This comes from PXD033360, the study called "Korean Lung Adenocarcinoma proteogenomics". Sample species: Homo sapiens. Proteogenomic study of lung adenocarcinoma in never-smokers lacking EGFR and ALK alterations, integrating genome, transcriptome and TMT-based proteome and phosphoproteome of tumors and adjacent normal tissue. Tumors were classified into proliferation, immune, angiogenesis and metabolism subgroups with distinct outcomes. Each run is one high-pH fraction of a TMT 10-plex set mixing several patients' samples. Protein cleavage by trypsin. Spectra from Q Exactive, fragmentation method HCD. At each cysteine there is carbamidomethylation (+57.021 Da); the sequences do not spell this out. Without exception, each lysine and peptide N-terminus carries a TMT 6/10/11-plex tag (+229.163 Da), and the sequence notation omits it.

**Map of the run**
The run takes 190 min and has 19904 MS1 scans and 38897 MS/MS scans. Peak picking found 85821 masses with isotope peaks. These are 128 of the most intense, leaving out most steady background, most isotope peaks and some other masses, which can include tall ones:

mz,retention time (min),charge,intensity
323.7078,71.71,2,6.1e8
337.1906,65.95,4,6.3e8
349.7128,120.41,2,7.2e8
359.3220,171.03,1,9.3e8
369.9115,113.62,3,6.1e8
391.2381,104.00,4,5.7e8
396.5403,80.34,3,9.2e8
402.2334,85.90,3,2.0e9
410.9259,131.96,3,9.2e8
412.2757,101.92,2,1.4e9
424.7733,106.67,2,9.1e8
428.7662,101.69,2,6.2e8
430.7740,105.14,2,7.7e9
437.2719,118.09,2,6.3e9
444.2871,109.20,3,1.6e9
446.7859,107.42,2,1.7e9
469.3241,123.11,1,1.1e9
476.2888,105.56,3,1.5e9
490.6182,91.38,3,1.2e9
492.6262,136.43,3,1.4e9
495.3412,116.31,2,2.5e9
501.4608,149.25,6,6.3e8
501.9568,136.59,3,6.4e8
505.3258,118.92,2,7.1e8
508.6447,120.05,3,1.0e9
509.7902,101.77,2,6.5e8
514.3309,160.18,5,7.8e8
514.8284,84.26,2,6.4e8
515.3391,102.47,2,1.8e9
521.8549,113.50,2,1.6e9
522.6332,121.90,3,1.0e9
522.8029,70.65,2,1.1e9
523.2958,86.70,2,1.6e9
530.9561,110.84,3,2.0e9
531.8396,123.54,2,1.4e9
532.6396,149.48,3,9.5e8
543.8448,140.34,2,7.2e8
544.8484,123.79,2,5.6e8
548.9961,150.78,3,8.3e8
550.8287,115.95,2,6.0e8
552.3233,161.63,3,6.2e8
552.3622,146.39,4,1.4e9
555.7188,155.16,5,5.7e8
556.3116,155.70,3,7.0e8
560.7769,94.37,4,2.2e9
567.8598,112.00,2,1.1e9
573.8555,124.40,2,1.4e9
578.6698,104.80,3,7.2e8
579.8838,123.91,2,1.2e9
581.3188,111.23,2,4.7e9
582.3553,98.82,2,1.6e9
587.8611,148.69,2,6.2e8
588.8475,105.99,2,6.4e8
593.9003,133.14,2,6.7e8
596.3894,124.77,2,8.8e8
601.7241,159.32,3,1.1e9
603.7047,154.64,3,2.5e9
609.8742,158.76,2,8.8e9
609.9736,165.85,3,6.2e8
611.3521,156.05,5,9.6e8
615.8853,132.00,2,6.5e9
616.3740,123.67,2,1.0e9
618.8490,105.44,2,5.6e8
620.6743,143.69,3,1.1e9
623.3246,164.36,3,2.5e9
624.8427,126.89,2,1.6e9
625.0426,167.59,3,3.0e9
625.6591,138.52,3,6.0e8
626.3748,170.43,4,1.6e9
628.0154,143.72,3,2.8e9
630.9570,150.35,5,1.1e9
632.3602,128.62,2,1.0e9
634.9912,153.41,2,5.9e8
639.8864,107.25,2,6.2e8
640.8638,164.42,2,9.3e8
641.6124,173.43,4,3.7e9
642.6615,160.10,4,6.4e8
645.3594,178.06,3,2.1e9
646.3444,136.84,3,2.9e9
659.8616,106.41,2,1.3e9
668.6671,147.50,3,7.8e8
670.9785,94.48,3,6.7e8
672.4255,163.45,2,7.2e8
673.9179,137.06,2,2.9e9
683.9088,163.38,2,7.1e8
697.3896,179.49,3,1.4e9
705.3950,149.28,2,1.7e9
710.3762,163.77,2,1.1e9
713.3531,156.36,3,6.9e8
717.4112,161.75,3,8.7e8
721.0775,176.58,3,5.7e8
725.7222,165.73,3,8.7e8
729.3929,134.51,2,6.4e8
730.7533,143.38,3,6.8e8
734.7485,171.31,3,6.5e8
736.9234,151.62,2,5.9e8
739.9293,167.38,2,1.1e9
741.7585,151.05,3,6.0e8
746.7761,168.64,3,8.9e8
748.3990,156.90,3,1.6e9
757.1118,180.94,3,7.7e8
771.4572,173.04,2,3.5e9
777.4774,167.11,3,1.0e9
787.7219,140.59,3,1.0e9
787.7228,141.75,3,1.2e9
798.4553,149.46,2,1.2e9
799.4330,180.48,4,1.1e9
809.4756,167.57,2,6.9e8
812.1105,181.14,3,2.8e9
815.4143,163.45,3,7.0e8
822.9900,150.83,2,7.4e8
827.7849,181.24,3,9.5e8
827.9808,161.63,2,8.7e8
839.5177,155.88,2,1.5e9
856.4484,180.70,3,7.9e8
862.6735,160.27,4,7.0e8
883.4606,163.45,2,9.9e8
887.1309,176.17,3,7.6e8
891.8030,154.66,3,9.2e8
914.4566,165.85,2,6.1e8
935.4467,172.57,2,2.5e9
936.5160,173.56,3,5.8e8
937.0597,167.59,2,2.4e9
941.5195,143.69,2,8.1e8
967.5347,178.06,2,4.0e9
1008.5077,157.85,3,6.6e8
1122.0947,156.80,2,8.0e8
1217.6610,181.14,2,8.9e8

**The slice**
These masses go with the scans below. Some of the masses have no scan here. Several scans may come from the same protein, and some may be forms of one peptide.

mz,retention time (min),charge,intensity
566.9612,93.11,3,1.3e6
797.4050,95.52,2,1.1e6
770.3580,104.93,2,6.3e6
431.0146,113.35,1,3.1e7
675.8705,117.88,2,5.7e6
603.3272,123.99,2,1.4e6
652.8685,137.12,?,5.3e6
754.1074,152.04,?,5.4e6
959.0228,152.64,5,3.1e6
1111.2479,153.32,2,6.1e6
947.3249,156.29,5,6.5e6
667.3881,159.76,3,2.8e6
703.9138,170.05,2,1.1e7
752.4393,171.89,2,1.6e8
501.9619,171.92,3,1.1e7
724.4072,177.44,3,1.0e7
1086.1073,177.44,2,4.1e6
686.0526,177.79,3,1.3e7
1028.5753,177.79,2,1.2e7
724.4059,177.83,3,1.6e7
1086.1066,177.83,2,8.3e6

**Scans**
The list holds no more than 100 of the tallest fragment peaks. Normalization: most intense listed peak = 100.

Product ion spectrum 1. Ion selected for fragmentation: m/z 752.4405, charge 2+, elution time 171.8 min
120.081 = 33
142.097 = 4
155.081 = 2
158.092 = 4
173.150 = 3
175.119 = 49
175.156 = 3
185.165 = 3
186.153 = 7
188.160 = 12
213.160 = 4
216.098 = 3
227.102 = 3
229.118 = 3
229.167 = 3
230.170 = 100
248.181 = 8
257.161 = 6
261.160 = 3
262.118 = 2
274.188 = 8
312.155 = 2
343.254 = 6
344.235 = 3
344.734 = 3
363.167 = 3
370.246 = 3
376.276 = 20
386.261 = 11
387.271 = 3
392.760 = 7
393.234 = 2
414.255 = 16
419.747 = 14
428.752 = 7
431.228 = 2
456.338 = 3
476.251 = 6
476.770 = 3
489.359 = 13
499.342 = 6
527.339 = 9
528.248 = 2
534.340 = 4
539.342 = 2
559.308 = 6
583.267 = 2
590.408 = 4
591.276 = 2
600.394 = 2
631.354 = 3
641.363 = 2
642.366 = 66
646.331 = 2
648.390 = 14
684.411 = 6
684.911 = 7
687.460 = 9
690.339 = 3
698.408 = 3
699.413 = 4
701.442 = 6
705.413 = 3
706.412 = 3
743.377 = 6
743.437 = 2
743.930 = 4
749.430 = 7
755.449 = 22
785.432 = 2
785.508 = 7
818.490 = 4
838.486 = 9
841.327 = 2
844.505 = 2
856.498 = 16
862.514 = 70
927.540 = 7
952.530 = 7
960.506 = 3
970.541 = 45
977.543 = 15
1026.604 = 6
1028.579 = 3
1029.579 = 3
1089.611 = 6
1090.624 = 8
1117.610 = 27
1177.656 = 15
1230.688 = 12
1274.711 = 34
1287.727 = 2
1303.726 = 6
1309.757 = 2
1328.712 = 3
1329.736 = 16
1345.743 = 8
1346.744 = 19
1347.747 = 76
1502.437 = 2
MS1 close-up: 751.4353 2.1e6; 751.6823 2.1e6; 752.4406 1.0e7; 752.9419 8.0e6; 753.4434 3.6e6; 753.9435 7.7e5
Labelled peaks: 175.12 y1; 274.19 y2; 387.27 y3; 534.34 y4; 749.43 y6; 862.51 y7; 977.54 y8; 1090.62 y9; 1177.66 y10; 414.26 b2; 527.34 b3; 642.37 b4; 755.45 b5; 856.50 b6; 970.54 b7; 1117.61 b8; 1230.69 b9; 158.09 y1-NH3; 257.16 y2-NH3; 370.25 y3-NH3; 631.35 y5-NH3; 844.51 y7-H2O; 960.51 y8-NH3; 838.49 b6-H2O; 952.53 b7-H2O; 386.26 a2; 499.34 a3; 1089.61 a8; 743.44 parent-H2O^2; 743.93 parent-NH3^2; 185.17 internal LV-CO; 213.16 internal LV; 216.10 internal TN; 229.12 internal ID; 261.16 internal FL; 262.12 internal NF; 363.17 internal TNF; 476.25 internal LTNF; 120.08 F immonium; 230.17 intact tag
Call: PSIDLTNFLVR, probability 0.99
Source protein: Fibronectin (FN1, P02751)

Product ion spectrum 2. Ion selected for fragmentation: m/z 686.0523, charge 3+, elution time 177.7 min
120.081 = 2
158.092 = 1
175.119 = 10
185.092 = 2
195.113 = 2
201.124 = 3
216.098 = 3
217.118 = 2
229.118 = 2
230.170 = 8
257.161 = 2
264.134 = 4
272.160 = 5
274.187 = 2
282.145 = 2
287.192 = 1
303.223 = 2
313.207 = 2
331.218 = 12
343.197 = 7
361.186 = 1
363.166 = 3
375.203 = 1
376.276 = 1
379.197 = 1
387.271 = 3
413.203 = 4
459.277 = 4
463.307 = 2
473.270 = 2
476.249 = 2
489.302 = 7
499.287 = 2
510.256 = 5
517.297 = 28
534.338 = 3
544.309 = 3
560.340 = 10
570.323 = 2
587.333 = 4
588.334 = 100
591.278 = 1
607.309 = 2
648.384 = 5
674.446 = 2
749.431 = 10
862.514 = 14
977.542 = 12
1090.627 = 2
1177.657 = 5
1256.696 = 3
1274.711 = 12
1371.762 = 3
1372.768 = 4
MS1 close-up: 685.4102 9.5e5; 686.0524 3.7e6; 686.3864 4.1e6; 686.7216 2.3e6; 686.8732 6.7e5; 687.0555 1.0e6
Relative to scan 1, the neutral mass is about 552.27 Da heavier. Recurring here: scan 1's y2, y3, y4, y6, y7, y8, y9 and y10.
Labelled peaks: 175.12 y1; 274.19 y2; 387.27 y3; 534.34 y4; 648.38 y5; 749.43 y6; 862.51 y7; 977.54 y8; 1090.63 y9; 1177.66 y10; 1274.71 y11; 1371.76 y12; 331.22 b1; 517.30 b2; 588.33 b3; 158.09 y1-NH3; 257.16 y2-NH3; 1256.70 y11-H2O; 499.29 b2-H2O; 570.32 b3-H2O; 303.22 a1; 489.30 a2; 560.34 a3; 185.09 internal PS; 195.11 internal PP; 201.12 internal SI; 216.10 internal TN; 229.12 internal ID; 264.13 internal PPS-H2O; 282.15 internal PPS; 363.17 internal TNF; 375.20 internal NFL; 379.20 internal PPPS; 413.20 internal PSID; 476.25 internal LTNF; 510.26 internal PPSID; 607.31 internal PPPSID; 120.08 F immonium; 230.17 intact tag; 1372.77 y12+i
Call: TWAPPPSIDLTNFLVR, probability 0.99
Source protein: Fibronectin (FN1, P02751)

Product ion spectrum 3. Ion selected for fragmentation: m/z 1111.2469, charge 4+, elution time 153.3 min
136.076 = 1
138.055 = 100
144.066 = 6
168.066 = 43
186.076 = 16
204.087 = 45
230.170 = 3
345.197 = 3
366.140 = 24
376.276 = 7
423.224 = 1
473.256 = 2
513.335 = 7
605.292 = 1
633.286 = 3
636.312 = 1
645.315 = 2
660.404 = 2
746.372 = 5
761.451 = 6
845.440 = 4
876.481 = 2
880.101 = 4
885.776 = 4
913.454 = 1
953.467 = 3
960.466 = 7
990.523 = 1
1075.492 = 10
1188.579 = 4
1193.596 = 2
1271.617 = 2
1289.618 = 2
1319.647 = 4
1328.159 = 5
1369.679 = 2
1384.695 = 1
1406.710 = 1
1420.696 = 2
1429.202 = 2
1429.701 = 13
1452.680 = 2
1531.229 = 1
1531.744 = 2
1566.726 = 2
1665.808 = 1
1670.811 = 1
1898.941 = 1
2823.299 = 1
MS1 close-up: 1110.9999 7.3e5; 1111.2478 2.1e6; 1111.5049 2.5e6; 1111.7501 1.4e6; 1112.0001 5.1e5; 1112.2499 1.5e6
Labelled peaks: 376.28 y1; 513.34 y2; 660.40 y3; 761.45 y4; 876.48 y5; 990.52 y6; 345.20 b1; 473.26 b2; 633.29 b3; 746.37 b4; 845.44 b5; 960.47 b6; 1075.49 b7; 1188.58 b8; 1289.62 b9; 1452.68 b10; 1566.73 b11; 1665.81 b12; 1271.62 b9-H2O; 605.29 a3; 138.06 oxonium HexNAc fragment; 144.07 oxonium HexNAc fragment; 168.07 oxonium HexNAc-2H2O; 186.08 oxonium HexNAc-H2O; 204.09 oxonium HexNAc; 366.14 oxonium HexHexNAc; 885.78 Y0^3; 953.47 Y1^3; 1328.16 Y0^2; 1429.70 Y1^2; 1531.23 Y2^2; 136.08 Y immonium; 230.17 intact tag
Call: DQCIVDDITYNVN(HexNAc4Hex6)DTFHK picked at isotope +2, probability 0.90
Source protein: Fibronectin (FN1, P02751)

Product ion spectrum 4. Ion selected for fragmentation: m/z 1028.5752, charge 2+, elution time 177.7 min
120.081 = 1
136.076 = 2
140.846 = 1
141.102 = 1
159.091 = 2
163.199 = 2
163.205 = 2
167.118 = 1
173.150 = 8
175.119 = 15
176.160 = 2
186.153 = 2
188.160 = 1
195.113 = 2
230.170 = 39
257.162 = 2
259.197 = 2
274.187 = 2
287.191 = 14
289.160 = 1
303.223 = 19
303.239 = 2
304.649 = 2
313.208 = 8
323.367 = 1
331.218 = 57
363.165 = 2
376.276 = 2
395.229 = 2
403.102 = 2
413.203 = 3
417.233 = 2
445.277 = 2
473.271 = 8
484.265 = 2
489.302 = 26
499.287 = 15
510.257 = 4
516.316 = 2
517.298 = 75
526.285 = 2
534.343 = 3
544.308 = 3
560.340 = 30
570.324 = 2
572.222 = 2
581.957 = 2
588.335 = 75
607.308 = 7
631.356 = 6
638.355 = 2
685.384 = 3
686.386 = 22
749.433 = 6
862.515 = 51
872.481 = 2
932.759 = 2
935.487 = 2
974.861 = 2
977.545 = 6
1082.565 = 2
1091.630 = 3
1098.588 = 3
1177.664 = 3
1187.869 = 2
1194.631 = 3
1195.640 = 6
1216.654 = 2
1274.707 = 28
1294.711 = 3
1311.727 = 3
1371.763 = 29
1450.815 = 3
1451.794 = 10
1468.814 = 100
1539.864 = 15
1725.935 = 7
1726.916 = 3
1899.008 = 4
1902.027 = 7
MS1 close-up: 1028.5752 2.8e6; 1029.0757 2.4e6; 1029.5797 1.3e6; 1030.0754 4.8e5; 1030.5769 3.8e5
Same neutral mass as scan 2, in a different charge state and at about the same time. The peaks in common include scan 2's y2, y4, y6, y7, y8, y10, y11 and y12.
Labelled peaks: 175.12 y1; 274.19 y2; 534.34 y4; 749.43 y6; 862.52 y7; 977.55 y8; 1177.66 y10; 1274.71 y11; 1371.76 y12; 686.39 y12^2; 1468.81 y13; 1539.86 y14; 1725.94 y15; 331.22 b1; 517.30 b2; 588.34 b3; 685.38 b4; 1194.63 b9; 257.16 y2-NH3; 631.36 y5-NH3; 1450.82 y13-H2O; 1451.79 y13-NH3; 499.29 b2-H2O; 570.32 b3-H2O; 303.22 a1; 489.30 a2; 560.34 a3; 167.12 internal PP-CO; 195.11 internal PP; 363.17 internal TNF; 395.23 internal PPSI; 413.20 internal PSID; 510.26 internal PPSID; 526.29 internal PSIDL; 607.31 internal PPPSID; 120.08 F immonium; 159.09 W immonium; 230.17 intact tag
Call: TWAPPPSIDLTNFLVR, probability 0.99
Source protein: Fibronectin (FN1, P02751)

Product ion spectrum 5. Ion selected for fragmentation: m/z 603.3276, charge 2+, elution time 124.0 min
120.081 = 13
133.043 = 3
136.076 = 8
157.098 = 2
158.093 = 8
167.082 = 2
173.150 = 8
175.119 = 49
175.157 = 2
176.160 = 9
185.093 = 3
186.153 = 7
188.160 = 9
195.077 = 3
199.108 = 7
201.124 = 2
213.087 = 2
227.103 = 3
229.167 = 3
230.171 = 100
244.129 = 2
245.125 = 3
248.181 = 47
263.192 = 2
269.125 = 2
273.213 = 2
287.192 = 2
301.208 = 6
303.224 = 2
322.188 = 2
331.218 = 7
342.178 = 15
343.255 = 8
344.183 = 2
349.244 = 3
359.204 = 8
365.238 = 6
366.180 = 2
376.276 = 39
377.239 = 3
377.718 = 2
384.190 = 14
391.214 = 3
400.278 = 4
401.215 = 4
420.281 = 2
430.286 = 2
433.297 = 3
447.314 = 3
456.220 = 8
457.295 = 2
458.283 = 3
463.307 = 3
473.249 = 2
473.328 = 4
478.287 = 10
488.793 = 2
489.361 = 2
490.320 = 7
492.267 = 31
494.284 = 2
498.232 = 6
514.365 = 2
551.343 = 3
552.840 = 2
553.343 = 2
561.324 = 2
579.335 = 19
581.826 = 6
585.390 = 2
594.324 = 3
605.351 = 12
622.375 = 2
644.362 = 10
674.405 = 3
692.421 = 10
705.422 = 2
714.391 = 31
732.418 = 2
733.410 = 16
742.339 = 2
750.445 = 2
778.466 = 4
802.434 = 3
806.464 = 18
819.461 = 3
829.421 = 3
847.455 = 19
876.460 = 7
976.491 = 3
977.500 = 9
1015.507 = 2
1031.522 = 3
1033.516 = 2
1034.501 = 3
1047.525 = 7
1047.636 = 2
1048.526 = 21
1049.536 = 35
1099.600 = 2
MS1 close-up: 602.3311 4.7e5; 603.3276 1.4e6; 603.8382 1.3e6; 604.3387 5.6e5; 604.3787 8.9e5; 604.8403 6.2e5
Labelled peaks: 175.12 y1; 359.20 y3; 473.25 y4; 714.39 y6; 829.42 y7; 377.24 b1; 492.27 b2; 605.35 b3; 733.41 b4; 847.46 b5; 158.09 y1-NH3; 245.13 y2-NH3; 342.18 y3-NH3; 456.22 y4-NH3; 349.24 a1; 819.46 a5; 594.32 parent-H2O^2; 120.08 F immonium; 230.17 intact tag
Call: FDLQNPSR, probability 0.98
Source protein: SWI/SNF complex subunit SMARCC1 (SMARCC1, Q92922)

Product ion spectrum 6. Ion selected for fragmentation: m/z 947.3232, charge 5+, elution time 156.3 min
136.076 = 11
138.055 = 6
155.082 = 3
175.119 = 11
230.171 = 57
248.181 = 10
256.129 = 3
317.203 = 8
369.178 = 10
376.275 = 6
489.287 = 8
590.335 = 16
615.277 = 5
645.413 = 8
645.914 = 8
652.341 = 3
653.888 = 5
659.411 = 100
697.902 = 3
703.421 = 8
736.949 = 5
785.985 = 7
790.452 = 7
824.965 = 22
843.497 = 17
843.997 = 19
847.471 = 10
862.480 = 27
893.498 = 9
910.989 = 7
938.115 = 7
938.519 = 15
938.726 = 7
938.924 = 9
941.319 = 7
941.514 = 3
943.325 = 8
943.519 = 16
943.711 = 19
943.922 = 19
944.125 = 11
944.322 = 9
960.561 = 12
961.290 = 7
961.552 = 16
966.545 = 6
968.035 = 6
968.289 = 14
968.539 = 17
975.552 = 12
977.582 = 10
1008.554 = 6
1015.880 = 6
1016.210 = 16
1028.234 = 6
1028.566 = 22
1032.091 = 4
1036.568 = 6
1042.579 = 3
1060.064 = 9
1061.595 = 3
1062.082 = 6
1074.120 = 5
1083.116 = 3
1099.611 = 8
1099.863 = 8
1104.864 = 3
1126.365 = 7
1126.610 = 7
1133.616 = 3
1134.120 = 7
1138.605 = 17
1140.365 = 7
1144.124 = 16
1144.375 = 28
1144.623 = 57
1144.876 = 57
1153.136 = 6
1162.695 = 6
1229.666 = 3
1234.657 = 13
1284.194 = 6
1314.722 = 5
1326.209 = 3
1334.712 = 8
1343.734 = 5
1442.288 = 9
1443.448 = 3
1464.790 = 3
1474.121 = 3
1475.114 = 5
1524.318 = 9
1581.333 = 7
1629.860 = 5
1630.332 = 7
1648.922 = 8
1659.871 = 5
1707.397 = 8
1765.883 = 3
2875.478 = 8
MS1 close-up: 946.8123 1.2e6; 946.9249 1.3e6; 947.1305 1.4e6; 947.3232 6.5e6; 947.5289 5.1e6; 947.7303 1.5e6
Labelled peaks: 175.12 y1; 652.34 y5; 862.48 y7; 653.89 y9^2; 1648.92 y13; 824.97 y13^2; 910.99 y15^2; 1153.14 y20^2; 1234.66 y21^2; 1284.19 y22^2; 1334.71 y23^2; 1015.88 y26^3; 1707.40 y30^2; 1138.61 y30^3; 317.20 b1; 489.29 b3; 590.34 b4; 703.42 b5; 790.45 b6; 847.47 b7; 960.56 b8; 659.41 b9^2; 785.99 b12^2; 843.50 b13^2; 975.55 b15^2; 1032.09 b16^2; 1028.23 b26^3; 1008.55 y17-H2O^2; 1144.12 y20-H2O^2; 1144.62 y20-NH3^2; 1326.21 y23-NH3^2; 966.55 b15-H2O^2; 943.33 parent-H2O^5; 943.52 parent-NH3^5; 155.08 internal PG; 256.13 internal SPA; 369.18 internal PGVD; 136.08 Y immonium; 230.17 intact tag; 844.00 b13^2+i; 1016.21 y26^3+i; 1028.57 b26^3+i
Call: STATISGLKPGVDYTITVYAVTGRGDSPASSKPISINYR picked at isotope +2, probability 0.99
Source protein: Fibronectin (FN1, P02751)

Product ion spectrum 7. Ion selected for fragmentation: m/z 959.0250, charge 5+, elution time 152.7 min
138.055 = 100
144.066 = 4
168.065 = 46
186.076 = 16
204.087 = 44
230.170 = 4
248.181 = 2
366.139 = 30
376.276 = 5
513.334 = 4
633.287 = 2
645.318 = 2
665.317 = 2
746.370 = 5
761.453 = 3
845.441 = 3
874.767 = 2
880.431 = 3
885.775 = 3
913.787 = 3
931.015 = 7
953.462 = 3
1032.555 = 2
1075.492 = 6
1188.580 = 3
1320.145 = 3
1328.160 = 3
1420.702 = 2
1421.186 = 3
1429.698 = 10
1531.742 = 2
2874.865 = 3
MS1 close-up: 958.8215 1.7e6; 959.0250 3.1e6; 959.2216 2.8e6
Labelled peaks: 376.28 y1; 513.33 y2; 761.45 y4; 633.29 b3; 746.37 b4; 845.44 b5; 1075.49 b7; 1188.58 b8; 138.06 oxonium HexNAc fragment; 144.07 oxonium HexNAc fragment; 168.07 oxonium HexNAc-2H2O; 186.08 oxonium HexNAc-H2O; 204.09 oxonium HexNAc; 366.14 oxonium HexHexNAc; 885.78 Y0^3; 953.46 Y1^3; 1328.16 Y0^2; 1429.70 Y1^2; 230.17 intact tag
Call: DQCIVDDITYNVNDTFHK, glycosylated (about 2134 Da of glycan, composition uncertain), taking the precursor as the M+2 isotope peak, probability 0.90
Source protein: Fibronectin (FN1, P02751)

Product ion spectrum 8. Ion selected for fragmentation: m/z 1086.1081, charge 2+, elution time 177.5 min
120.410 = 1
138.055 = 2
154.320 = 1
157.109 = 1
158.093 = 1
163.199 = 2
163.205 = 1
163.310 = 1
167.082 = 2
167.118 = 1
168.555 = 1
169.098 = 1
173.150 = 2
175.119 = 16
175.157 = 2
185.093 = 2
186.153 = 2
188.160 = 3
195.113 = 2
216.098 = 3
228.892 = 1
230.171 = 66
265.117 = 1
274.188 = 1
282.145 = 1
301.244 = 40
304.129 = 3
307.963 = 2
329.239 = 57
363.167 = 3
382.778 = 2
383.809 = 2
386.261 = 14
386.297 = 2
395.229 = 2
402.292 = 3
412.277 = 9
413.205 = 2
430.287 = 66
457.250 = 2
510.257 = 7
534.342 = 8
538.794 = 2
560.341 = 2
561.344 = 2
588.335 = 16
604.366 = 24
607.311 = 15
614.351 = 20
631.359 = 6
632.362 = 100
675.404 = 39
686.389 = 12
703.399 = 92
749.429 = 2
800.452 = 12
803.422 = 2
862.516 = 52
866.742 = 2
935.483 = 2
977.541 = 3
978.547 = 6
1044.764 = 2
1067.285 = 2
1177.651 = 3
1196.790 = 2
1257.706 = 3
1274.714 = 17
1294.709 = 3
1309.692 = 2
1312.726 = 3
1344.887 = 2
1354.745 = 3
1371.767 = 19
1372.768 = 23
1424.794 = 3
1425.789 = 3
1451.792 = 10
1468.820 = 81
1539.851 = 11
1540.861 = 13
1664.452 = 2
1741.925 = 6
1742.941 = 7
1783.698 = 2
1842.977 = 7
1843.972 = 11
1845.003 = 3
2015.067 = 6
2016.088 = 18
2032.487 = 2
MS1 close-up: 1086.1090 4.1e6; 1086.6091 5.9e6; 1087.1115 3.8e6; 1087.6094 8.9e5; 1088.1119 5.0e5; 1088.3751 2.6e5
Against scan 4, the neutral mass is about 115.07 Da heavier. Recurring here: that scan's y7, y8, y10, y11, y12, y12^2, y13 and y14. Moved by the same mass: that scan's b2 to 632.36 (b3 here), b3 to 703.40 (b4 here), b4 to 800.45 (b5 here), b9 to 1309.69 (b10 here).
Labelled peaks: 175.12 y1; 274.19 y2; 534.34 y4; 749.43 y6; 862.52 y7; 977.54 y8; 1177.65 y10; 1274.71 y11; 1371.77 y12; 686.39 y12^2; 1468.82 y13; 1539.85 y14; 1741.93 y15; 1842.98 y16; 329.24 b1; 430.29 b2; 632.36 b3; 703.40 b4; 800.45 b5; 1309.69 b10; 157.11 y1-H2O; 158.09 y1-NH3; 631.36 y5-NH3; 1354.75 y12-NH3; 1451.79 y13-NH3; 412.28 b2-H2O; 614.35 b3-H2O; 301.24 a1; 402.29 a2; 604.37 a3; 675.40 a4; 167.08 internal PS-H2O; 167.12 internal PP-CO; 169.10 internal AP; 185.09 internal PS; 195.11 internal PP; 216.10 internal TN; 282.15 internal PPS; 304.13 internal TW(ox); 363.17 internal TNF; 395.23 internal PPSI; 413.21 internal PSID; 510.26 internal PPSID; 607.31 internal PPPSID; 230.17 intact tag; 1372.77 y12+i; 1540.86 y14+i; 1742.94 y15+i; 1843.97 y16+i
Call: VTW(ox)APPPSIDLTNFLVR, probability 0.90
Source protein: Fibronectin (FN1, P02751)

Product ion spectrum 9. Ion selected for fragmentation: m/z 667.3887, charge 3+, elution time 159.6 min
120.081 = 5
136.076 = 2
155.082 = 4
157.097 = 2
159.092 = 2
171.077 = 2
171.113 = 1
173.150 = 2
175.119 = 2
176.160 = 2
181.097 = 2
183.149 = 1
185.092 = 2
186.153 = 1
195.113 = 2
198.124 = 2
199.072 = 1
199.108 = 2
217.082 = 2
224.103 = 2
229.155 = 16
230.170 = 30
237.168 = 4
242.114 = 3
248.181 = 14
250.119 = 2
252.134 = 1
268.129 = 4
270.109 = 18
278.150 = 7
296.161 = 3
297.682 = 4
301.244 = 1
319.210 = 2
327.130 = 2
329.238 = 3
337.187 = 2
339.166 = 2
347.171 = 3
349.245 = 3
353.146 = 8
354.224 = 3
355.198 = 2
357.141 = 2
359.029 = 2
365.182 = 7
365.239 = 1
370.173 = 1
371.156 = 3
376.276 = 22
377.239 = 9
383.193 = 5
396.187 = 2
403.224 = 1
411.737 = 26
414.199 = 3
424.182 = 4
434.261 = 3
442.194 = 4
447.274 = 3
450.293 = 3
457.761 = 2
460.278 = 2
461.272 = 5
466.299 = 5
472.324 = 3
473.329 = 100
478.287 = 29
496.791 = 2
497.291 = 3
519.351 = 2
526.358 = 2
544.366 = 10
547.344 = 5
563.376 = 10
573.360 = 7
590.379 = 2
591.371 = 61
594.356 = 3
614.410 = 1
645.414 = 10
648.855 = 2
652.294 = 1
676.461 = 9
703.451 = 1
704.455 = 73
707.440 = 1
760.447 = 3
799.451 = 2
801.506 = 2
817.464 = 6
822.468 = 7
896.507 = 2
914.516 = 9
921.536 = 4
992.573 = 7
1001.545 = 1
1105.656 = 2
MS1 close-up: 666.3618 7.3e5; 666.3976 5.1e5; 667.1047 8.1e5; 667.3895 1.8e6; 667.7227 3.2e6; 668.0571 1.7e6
Labelled peaks: 376.28 y1; 473.33 y2; 237.17 y2^2; 544.37 y3; 645.41 y4; 760.45 y5; 817.46 y6; 914.52 y7; 457.76 y7^2; 1001.55 y8; 648.86 y11^2; 377.24 b1; 478.29 b2; 591.37 b3; 704.46 b4; 801.51 b5; 526.36 y3-H2O; 799.45 y6-H2O; 896.51 y7-H2O; 460.28 b2-H2O; 573.36 b3-H2O; 349.25 a1; 450.29 a2; 563.38 a3; 676.46 a4; 155.08 internal PG; 157.10 internal SP-CO; 171.11 internal PT-CO; 181.10 internal PT-H2O; 185.09 internal SP; 195.11 internal PP; 199.07 internal DT-H2O; 199.11 internal PT; 217.08 internal DT; 224.10 internal SPG-H2O; 242.11 internal SPG; 270.11 internal PGD; 278.15 internal PPT-H2O; 296.16 internal PPT; 357.14 internal SPGD; 371.16 internal PGDT; 383.19 internal PPTS; 442.19 internal PGDTA; 120.08 F immonium; 230.17 intact tag
Call: FTLLPPTSPGDTAPK, probability 0.99
Source protein: Mannosyl-oligosaccharide glucosidase (MOGS, Q13724)

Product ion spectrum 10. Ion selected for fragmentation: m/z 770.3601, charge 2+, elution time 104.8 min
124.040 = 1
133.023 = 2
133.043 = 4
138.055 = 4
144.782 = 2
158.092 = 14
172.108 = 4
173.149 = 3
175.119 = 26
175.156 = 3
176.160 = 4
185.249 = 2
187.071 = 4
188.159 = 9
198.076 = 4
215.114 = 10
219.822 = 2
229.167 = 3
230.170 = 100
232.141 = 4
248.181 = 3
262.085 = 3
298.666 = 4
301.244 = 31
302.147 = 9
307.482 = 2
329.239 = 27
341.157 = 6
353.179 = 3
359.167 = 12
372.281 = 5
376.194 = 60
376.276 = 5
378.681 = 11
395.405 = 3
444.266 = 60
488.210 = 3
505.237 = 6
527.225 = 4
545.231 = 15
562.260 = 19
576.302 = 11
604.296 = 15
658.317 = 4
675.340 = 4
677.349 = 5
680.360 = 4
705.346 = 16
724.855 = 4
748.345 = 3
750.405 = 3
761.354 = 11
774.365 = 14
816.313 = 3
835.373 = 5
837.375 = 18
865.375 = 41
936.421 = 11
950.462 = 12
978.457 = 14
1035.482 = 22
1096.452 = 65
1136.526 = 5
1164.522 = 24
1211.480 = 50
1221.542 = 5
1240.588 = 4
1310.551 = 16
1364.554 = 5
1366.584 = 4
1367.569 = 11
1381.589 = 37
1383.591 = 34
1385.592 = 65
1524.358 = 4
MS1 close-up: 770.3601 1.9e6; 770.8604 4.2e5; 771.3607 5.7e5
Labelled peaks: 175.12 y1; 232.14 y2; 376.19 y4; 505.24 y5; 562.26 y6; 675.34 y7; 835.37 y8; 936.42 y9; 1096.45 y10; 1211.48 y11; 329.24 b1; 444.27 b2; 604.30 b3; 705.35 b4; 865.38 b5; 978.46 b6; 1035.48 b7; 1164.52 b8; 1221.54 b9; 158.09 y1-NH3; 215.11 y2-NH3; 302.15 y3-NH3; 359.17 y4-NH3; 488.21 y5-NH3; 545.23 y6-NH3; 658.32 y7-NH3; 301.24 a1; 576.30 a3; 677.35 a4; 837.38 a5; 950.46 a6; 1136.53 a8; 761.35 parent-H2O^2; 187.07 internal GE; 262.09 internal CT; 133.04 C(cam) immonium; 230.17 intact tag
Call: VDCTCLGEGSGR, probability 0.99
Source protein: Fibronectin (FN1, P02751)

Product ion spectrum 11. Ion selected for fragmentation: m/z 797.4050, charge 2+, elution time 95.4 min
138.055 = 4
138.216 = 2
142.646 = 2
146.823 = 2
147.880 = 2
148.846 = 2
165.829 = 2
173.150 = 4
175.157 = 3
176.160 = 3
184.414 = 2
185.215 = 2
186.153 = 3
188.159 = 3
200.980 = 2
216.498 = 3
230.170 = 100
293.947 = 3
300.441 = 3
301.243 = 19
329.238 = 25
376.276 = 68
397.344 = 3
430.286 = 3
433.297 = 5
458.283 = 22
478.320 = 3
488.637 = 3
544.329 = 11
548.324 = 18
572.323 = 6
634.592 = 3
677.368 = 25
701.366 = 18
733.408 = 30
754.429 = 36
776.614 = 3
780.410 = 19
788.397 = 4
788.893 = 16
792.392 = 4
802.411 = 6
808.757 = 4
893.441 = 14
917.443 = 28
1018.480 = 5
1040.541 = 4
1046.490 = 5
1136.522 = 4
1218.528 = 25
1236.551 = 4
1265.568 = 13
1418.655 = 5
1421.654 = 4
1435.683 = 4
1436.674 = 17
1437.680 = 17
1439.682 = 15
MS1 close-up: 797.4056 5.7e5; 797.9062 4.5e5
Labelled peaks: 376.28 y1; 548.32 y3; 677.37 y4; 792.39 y5; 893.44 y6; 1136.52 y8; 1265.57 y9; 329.24 b1; 458.28 b2; 572.32 b3; 701.37 b4; 802.41 b5; 917.44 b6; 1046.49 b7; 1218.53 b9; 301.24 a1; 430.29 a2; 544.33 a3; 788.40 parent-H2O^2; 788.89 parent-NH3^2; 230.17 intact tag
Call: VENETDEGDK, probability 0.99
Source protein: SWI/SNF complex subunit SMARCC1 (SMARCC1, Q92922)

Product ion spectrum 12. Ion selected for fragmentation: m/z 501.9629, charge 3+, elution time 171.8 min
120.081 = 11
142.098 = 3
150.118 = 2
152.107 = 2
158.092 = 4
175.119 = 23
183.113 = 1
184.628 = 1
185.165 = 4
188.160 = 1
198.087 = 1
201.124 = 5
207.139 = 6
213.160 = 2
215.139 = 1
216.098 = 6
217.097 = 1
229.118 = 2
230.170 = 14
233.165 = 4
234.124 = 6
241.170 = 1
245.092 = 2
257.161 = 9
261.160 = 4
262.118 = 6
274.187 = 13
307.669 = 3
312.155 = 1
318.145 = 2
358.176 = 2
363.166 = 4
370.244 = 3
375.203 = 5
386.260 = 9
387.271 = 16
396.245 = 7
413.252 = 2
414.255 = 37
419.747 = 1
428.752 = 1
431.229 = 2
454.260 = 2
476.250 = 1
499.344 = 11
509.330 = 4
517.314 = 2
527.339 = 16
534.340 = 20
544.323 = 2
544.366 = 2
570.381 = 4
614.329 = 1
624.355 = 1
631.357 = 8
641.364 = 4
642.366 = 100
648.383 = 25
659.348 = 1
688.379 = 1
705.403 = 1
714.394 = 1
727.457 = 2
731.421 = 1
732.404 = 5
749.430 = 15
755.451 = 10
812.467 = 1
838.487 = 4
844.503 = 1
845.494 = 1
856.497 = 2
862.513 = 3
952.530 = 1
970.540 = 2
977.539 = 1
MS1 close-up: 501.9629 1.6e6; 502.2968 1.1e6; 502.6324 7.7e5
Same neutral mass as scan 1, in a different charge state and at about the same time. The peaks in common include scan 1's b7, y1, y2, y3, y4, y6, y7 and y8.
Labelled peaks: 175.12 y1; 274.19 y2; 387.27 y3; 534.34 y4; 648.38 y5; 749.43 y6; 862.51 y7; 977.54 y8; 414.26 b2; 527.34 b3; 642.37 b4; 755.45 b5; 856.50 b6; 970.54 b7; 158.09 y1-NH3; 257.16 y2-NH3; 370.24 y3-NH3; 517.31 y4-NH3; 631.36 y5-NH3; 731.42 y6-H2O; 732.40 y6-NH3; 844.50 y7-H2O; 845.49 y7-NH3; 396.25 b2-H2O; 509.33 b3-H2O; 624.36 b4-H2O; 838.49 b6-H2O; 952.53 b7-H2O; 386.26 a2; 499.34 a3; 727.46 a5; 183.11 internal SI-H2O; 185.17 internal LV-CO; 198.09 internal TN-H2O; 201.12 internal SI; 213.16 internal LV; 215.14 internal LT; 216.10 internal TN; 229.12 internal ID; 233.17 internal FL-CO; 234.12 internal NF-CO; 261.16 internal FL; 262.12 internal NF; 363.17 internal TNF; 375.20 internal NFL; 476.25 internal LTNF; 120.08 F immonium; 230.17 intact tag
Call: PSIDLTNFLVR, probability 0.99
Source protein: Fibronectin (FN1, P02751)

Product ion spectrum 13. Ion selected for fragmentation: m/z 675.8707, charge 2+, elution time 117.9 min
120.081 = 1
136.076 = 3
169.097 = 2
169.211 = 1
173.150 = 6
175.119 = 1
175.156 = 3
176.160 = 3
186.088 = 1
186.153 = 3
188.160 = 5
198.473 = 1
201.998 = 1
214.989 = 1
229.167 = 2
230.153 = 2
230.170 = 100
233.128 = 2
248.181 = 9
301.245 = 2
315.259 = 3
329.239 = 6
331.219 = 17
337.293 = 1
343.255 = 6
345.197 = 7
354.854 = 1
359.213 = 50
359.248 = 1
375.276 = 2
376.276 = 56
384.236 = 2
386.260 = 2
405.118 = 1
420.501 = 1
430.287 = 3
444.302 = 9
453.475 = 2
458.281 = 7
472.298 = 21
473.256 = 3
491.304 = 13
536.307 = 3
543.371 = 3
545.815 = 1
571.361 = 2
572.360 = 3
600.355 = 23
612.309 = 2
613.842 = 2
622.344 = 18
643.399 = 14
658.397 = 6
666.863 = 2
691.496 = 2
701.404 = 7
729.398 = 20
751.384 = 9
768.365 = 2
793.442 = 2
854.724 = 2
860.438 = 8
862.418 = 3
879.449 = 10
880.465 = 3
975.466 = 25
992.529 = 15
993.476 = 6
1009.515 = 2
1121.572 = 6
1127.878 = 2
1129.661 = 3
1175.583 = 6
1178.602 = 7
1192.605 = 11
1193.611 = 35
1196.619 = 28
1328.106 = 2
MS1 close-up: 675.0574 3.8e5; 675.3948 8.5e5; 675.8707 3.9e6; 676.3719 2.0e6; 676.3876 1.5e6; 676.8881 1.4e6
Labelled peaks: 376.28 y1; 491.30 y2; 622.34 y3; 751.38 y4; 879.45 y5; 992.53 y6; 359.21 b1; 472.30 b2; 600.36 b3; 729.40 b4; 860.44 b5; 975.47 b6; 359.25 y1-NH3; 862.42 y5-NH3; 331.22 a1; 444.30 a2; 572.36 a3; 701.40 a4; 666.86 parent-H2O^2; 230.17 intact tag
Call: ELQEMDK, probability 0.99
Source protein: Rho GDP-dissociation inhibitor 2 (ARHGDIB, P52566)

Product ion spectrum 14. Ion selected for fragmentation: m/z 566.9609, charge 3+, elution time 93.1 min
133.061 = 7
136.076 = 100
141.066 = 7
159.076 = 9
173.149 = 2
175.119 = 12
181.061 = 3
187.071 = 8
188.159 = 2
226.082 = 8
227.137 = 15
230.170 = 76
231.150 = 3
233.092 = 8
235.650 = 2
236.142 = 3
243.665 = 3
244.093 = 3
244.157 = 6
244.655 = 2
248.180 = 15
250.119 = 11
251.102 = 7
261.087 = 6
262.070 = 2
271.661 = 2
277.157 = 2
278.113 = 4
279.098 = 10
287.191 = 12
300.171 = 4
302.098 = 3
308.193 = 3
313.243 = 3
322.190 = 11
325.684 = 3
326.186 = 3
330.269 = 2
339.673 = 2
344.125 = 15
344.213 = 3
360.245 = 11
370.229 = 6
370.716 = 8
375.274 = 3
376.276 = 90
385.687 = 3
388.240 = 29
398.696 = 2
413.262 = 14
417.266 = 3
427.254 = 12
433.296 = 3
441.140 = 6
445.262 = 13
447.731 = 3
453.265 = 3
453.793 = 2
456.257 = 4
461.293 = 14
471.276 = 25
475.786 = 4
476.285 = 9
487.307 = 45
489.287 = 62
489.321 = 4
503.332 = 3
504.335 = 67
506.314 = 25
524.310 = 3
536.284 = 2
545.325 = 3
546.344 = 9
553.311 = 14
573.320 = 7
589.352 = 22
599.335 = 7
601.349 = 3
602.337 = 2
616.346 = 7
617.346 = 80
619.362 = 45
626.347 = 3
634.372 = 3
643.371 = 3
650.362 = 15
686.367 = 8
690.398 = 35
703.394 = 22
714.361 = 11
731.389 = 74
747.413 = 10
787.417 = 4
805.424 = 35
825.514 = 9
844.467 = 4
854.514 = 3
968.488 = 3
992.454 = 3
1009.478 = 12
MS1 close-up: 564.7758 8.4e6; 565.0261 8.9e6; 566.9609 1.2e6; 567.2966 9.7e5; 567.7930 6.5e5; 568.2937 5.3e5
Labelled peaks: 376.28 y1; 504.34 y2; 619.36 y3; 690.40 y4; 805.42 y5; 968.49 y6; 287.19 b1; 388.24 b2; 489.29 b3; 617.35 b4; 731.39 b5; 1009.48 b7; 487.31 y2-NH3; 244.16 y2-NH3^2; 601.35 y3-H2O; 602.34 y3-NH3; 787.42 y5-H2O; 370.23 b2-H2O; 471.28 b3-H2O; 599.34 b4-H2O; 714.36 b5-NH3; 992.45 b7-NH3; 360.25 a2; 461.29 a3; 589.35 a4; 703.39 a5; 159.08 internal DA-CO; 187.07 internal DA; 244.09 internal DQ; 250.12 internal NY-CO; 251.10 internal YD-CO; 278.11 internal NY; 279.10 internal YD; 302.10 internal DAD; 136.08 Y immonium; 230.17 intact tag
Call: GTTQNYDADQK, probability 0.99
Source protein: Fibronectin (FN1, P02751)

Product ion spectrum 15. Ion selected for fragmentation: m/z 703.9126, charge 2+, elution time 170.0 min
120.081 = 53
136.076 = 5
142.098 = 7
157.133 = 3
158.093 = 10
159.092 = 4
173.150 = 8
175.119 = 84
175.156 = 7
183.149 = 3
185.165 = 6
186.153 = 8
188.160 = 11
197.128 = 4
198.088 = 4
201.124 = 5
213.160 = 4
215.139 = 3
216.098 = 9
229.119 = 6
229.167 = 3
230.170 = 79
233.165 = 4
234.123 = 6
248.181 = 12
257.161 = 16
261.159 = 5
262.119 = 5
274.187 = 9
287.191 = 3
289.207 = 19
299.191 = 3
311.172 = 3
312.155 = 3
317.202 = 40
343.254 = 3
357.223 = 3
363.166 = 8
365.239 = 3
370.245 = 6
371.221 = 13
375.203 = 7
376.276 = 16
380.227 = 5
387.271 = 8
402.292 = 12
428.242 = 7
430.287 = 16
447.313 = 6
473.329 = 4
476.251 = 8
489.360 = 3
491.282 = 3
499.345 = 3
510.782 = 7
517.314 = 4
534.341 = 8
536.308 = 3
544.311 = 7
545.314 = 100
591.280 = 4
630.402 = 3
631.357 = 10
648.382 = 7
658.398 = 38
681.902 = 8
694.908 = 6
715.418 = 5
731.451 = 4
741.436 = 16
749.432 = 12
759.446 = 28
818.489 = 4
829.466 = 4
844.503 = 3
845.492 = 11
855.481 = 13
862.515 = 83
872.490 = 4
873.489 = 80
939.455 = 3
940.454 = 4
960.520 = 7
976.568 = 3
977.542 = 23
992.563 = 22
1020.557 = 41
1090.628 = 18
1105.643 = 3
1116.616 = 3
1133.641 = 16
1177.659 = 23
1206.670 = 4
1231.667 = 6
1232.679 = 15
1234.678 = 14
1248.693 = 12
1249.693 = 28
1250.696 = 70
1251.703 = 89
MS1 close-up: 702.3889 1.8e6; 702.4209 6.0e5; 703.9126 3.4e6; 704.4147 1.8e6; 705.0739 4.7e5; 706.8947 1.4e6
Compared with scan 1, the neutral mass is about 97.06 Da lighter. The peaks in common include that scan's y1, y2, y3, y4, y6, y7, y8 and y9. Moved by the same mass: scan 1's b2 to 317.20 (b1 here), b3 to 430.29 (b2 here), b4 to 545.31 (b3 here), b5 to 658.40 (b4 here), b6 to 759.45 (b5 here).
Labelled peaks: 175.12 y1; 274.19 y2; 387.27 y3; 534.34 y4; 648.38 y5; 749.43 y6; 862.52 y7; 977.54 y8; 1090.63 y9; 317.20 b1; 430.29 b2; 545.31 b3; 658.40 b4; 759.45 b5; 873.49 b6; 1020.56 b7; 1133.64 b8; 158.09 y1-NH3; 257.16 y2-NH3; 370.25 y3-NH3; 631.36 y5-NH3; 844.50 y7-H2O; 845.49 y7-NH3; 960.52 y8-NH3; 741.44 b5-H2O; 855.48 b6-H2O; 1116.62 b8-NH3; 289.21 a1; 402.29 a2; 517.31 a3; 630.40 a4; 731.45 a5; 992.56 a7; 1105.64 a8; 694.91 parent-H2O^2; 185.17 internal LV-CO; 197.13 internal LT-H2O; 198.09 internal TN-H2O; 201.12 internal ID-CO; 213.16 internal LV; 215.14 internal LT; 216.10 internal TN; 229.12 internal ID; 233.17 internal FL-CO; 234.12 internal NF-CO; 261.16 internal FL; 262.12 internal NF; 363.17 internal TNF; 375.20 internal NFL; 476.25 internal LTNF; 120.08 F immonium; 230.17 intact tag
Call: SIDLTNFLVR, probability 0.99
Source protein: Fibronectin (FN1, P02751)

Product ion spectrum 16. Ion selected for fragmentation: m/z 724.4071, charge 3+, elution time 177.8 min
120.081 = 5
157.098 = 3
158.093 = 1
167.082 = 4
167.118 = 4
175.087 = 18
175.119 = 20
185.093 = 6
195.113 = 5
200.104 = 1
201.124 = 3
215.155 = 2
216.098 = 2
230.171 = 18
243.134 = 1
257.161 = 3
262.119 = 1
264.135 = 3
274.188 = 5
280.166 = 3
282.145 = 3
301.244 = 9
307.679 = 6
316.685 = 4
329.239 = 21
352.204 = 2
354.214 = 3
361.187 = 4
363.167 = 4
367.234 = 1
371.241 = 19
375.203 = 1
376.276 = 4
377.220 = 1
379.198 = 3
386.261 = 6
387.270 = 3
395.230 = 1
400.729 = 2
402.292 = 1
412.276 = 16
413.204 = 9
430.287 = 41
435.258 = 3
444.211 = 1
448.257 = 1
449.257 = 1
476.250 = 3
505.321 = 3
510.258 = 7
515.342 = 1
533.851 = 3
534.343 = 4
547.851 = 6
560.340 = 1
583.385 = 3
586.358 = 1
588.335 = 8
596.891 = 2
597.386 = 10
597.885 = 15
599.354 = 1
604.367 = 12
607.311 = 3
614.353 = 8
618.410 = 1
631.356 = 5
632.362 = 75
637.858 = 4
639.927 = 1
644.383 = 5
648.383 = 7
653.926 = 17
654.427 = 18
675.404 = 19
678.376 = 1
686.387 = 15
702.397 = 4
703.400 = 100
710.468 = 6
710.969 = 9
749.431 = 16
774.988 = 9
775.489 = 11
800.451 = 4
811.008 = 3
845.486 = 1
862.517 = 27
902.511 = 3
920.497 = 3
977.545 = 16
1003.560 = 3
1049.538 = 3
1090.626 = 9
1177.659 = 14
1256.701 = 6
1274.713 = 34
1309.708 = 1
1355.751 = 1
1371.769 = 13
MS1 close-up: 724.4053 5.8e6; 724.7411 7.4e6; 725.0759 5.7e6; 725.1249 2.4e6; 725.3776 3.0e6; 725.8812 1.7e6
The same neutral mass as scan 8, at another charge and at about the same time. Shared peaks include that scan's y4, y6, y7, y8, y10, y11, y12 and y12^2.
Labelled peaks: 175.12 y1; 274.19 y2; 387.27 y3; 534.34 y4; 648.38 y5; 749.43 y6; 862.52 y7; 977.55 y8; 1090.63 y9; 1177.66 y10; 1274.71 y11; 637.86 y11^2; 1371.77 y12; 686.39 y12^2; 329.24 b1; 430.29 b2; 632.36 b3; 703.40 b4; 800.45 b5; 1309.71 b10; 158.09 y1-NH3; 257.16 y2-NH3; 631.36 y5-NH3; 845.49 y7-NH3; 1256.70 y11-H2O; 412.28 b2-H2O; 614.35 b3-H2O; 301.24 a1; 402.29 a2; 604.37 a3; 675.40 a4; 157.10 internal PS-CO; 167.08 internal PS-H2O; 167.12 internal PP-CO; 185.09 internal PS; 195.11 internal PP; 201.12 internal SI; 216.10 internal TN; 262.12 internal NF; 264.14 internal PPS-H2O; 282.15 internal PPS; 363.17 internal TNF; 375.20 internal NFL; 379.20 internal PPPS; 395.23 internal PPSI; 413.20 internal PSID; 444.21 internal DLTN; 476.25 internal LTNF; 510.26 internal PPSID; 607.31 internal PPPSID; 120.08 F immonium; 230.17 intact tag
Call: VTW(ox)APPPSIDLTNFLVR, probability 0.90
Source protein: Fibronectin (FN1, P02751)

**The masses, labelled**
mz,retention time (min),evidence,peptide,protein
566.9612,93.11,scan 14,GTTQNYDADQK,FN1
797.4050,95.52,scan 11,VENETDEGDK,SMARCC1
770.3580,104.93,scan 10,VDCTCLGEGSGR,FN1
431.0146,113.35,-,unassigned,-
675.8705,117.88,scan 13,ELQEMDK,ARHGDIB
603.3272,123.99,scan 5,FDLQNPSR,SMARCC1
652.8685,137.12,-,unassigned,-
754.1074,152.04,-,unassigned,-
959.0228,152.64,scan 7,"DQCIVDDITYNVNDTFHK plus an N-glycan near 2134 Da; its composition is open, taking the precursor as the M+2 isotope peak",FN1
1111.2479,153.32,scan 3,DQCIVDDITYNVN(HexNAc4Hex6)DTFHK picked at isotope +2,FN1
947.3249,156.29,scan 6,STATISGLKPGVDYTITVYAVTGRGDSPASSKPISINYR picked at isotope +2,FN1
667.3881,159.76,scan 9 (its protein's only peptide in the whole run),FTLLPPTSPGDTAPK,MOGS (rests on one peptide)
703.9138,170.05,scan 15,SIDLTNFLVR,FN1
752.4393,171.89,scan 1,PSIDLTNFLVR,FN1
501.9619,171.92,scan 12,PSIDLTNFLVR,FN1
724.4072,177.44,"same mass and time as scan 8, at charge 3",VTW(ox)APPPSIDLTNFLVR,FN1
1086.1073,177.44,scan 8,VTW(ox)APPPSIDLTNFLVR,FN1
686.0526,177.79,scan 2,TWAPPPSIDLTNFLVR,FN1
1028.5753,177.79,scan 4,TWAPPPSIDLTNFLVR,FN1
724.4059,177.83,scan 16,VTW(ox)APPPSIDLTNFLVR,FN1
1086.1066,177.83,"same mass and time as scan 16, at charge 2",VTW(ox)APPPSIDLTNFLVR,FN1

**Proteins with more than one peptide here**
- Scans 1, 2, 3, 4, 6, 7, 8, 10, 12, 14, 15 and 16: 8 peptides of Fibronectin (FN1, P02751). These scans cover residues 211-222, 447-457, 516-533, 1376-1392 and 1592-1630 of its 2477 residues.
- Scans 5 and 11: 2 peptides of SWI/SNF complex subunit SMARCC1 (SMARCC1, Q92922). These scans cover residues 137-144 and 797-806 of its 1105 residues.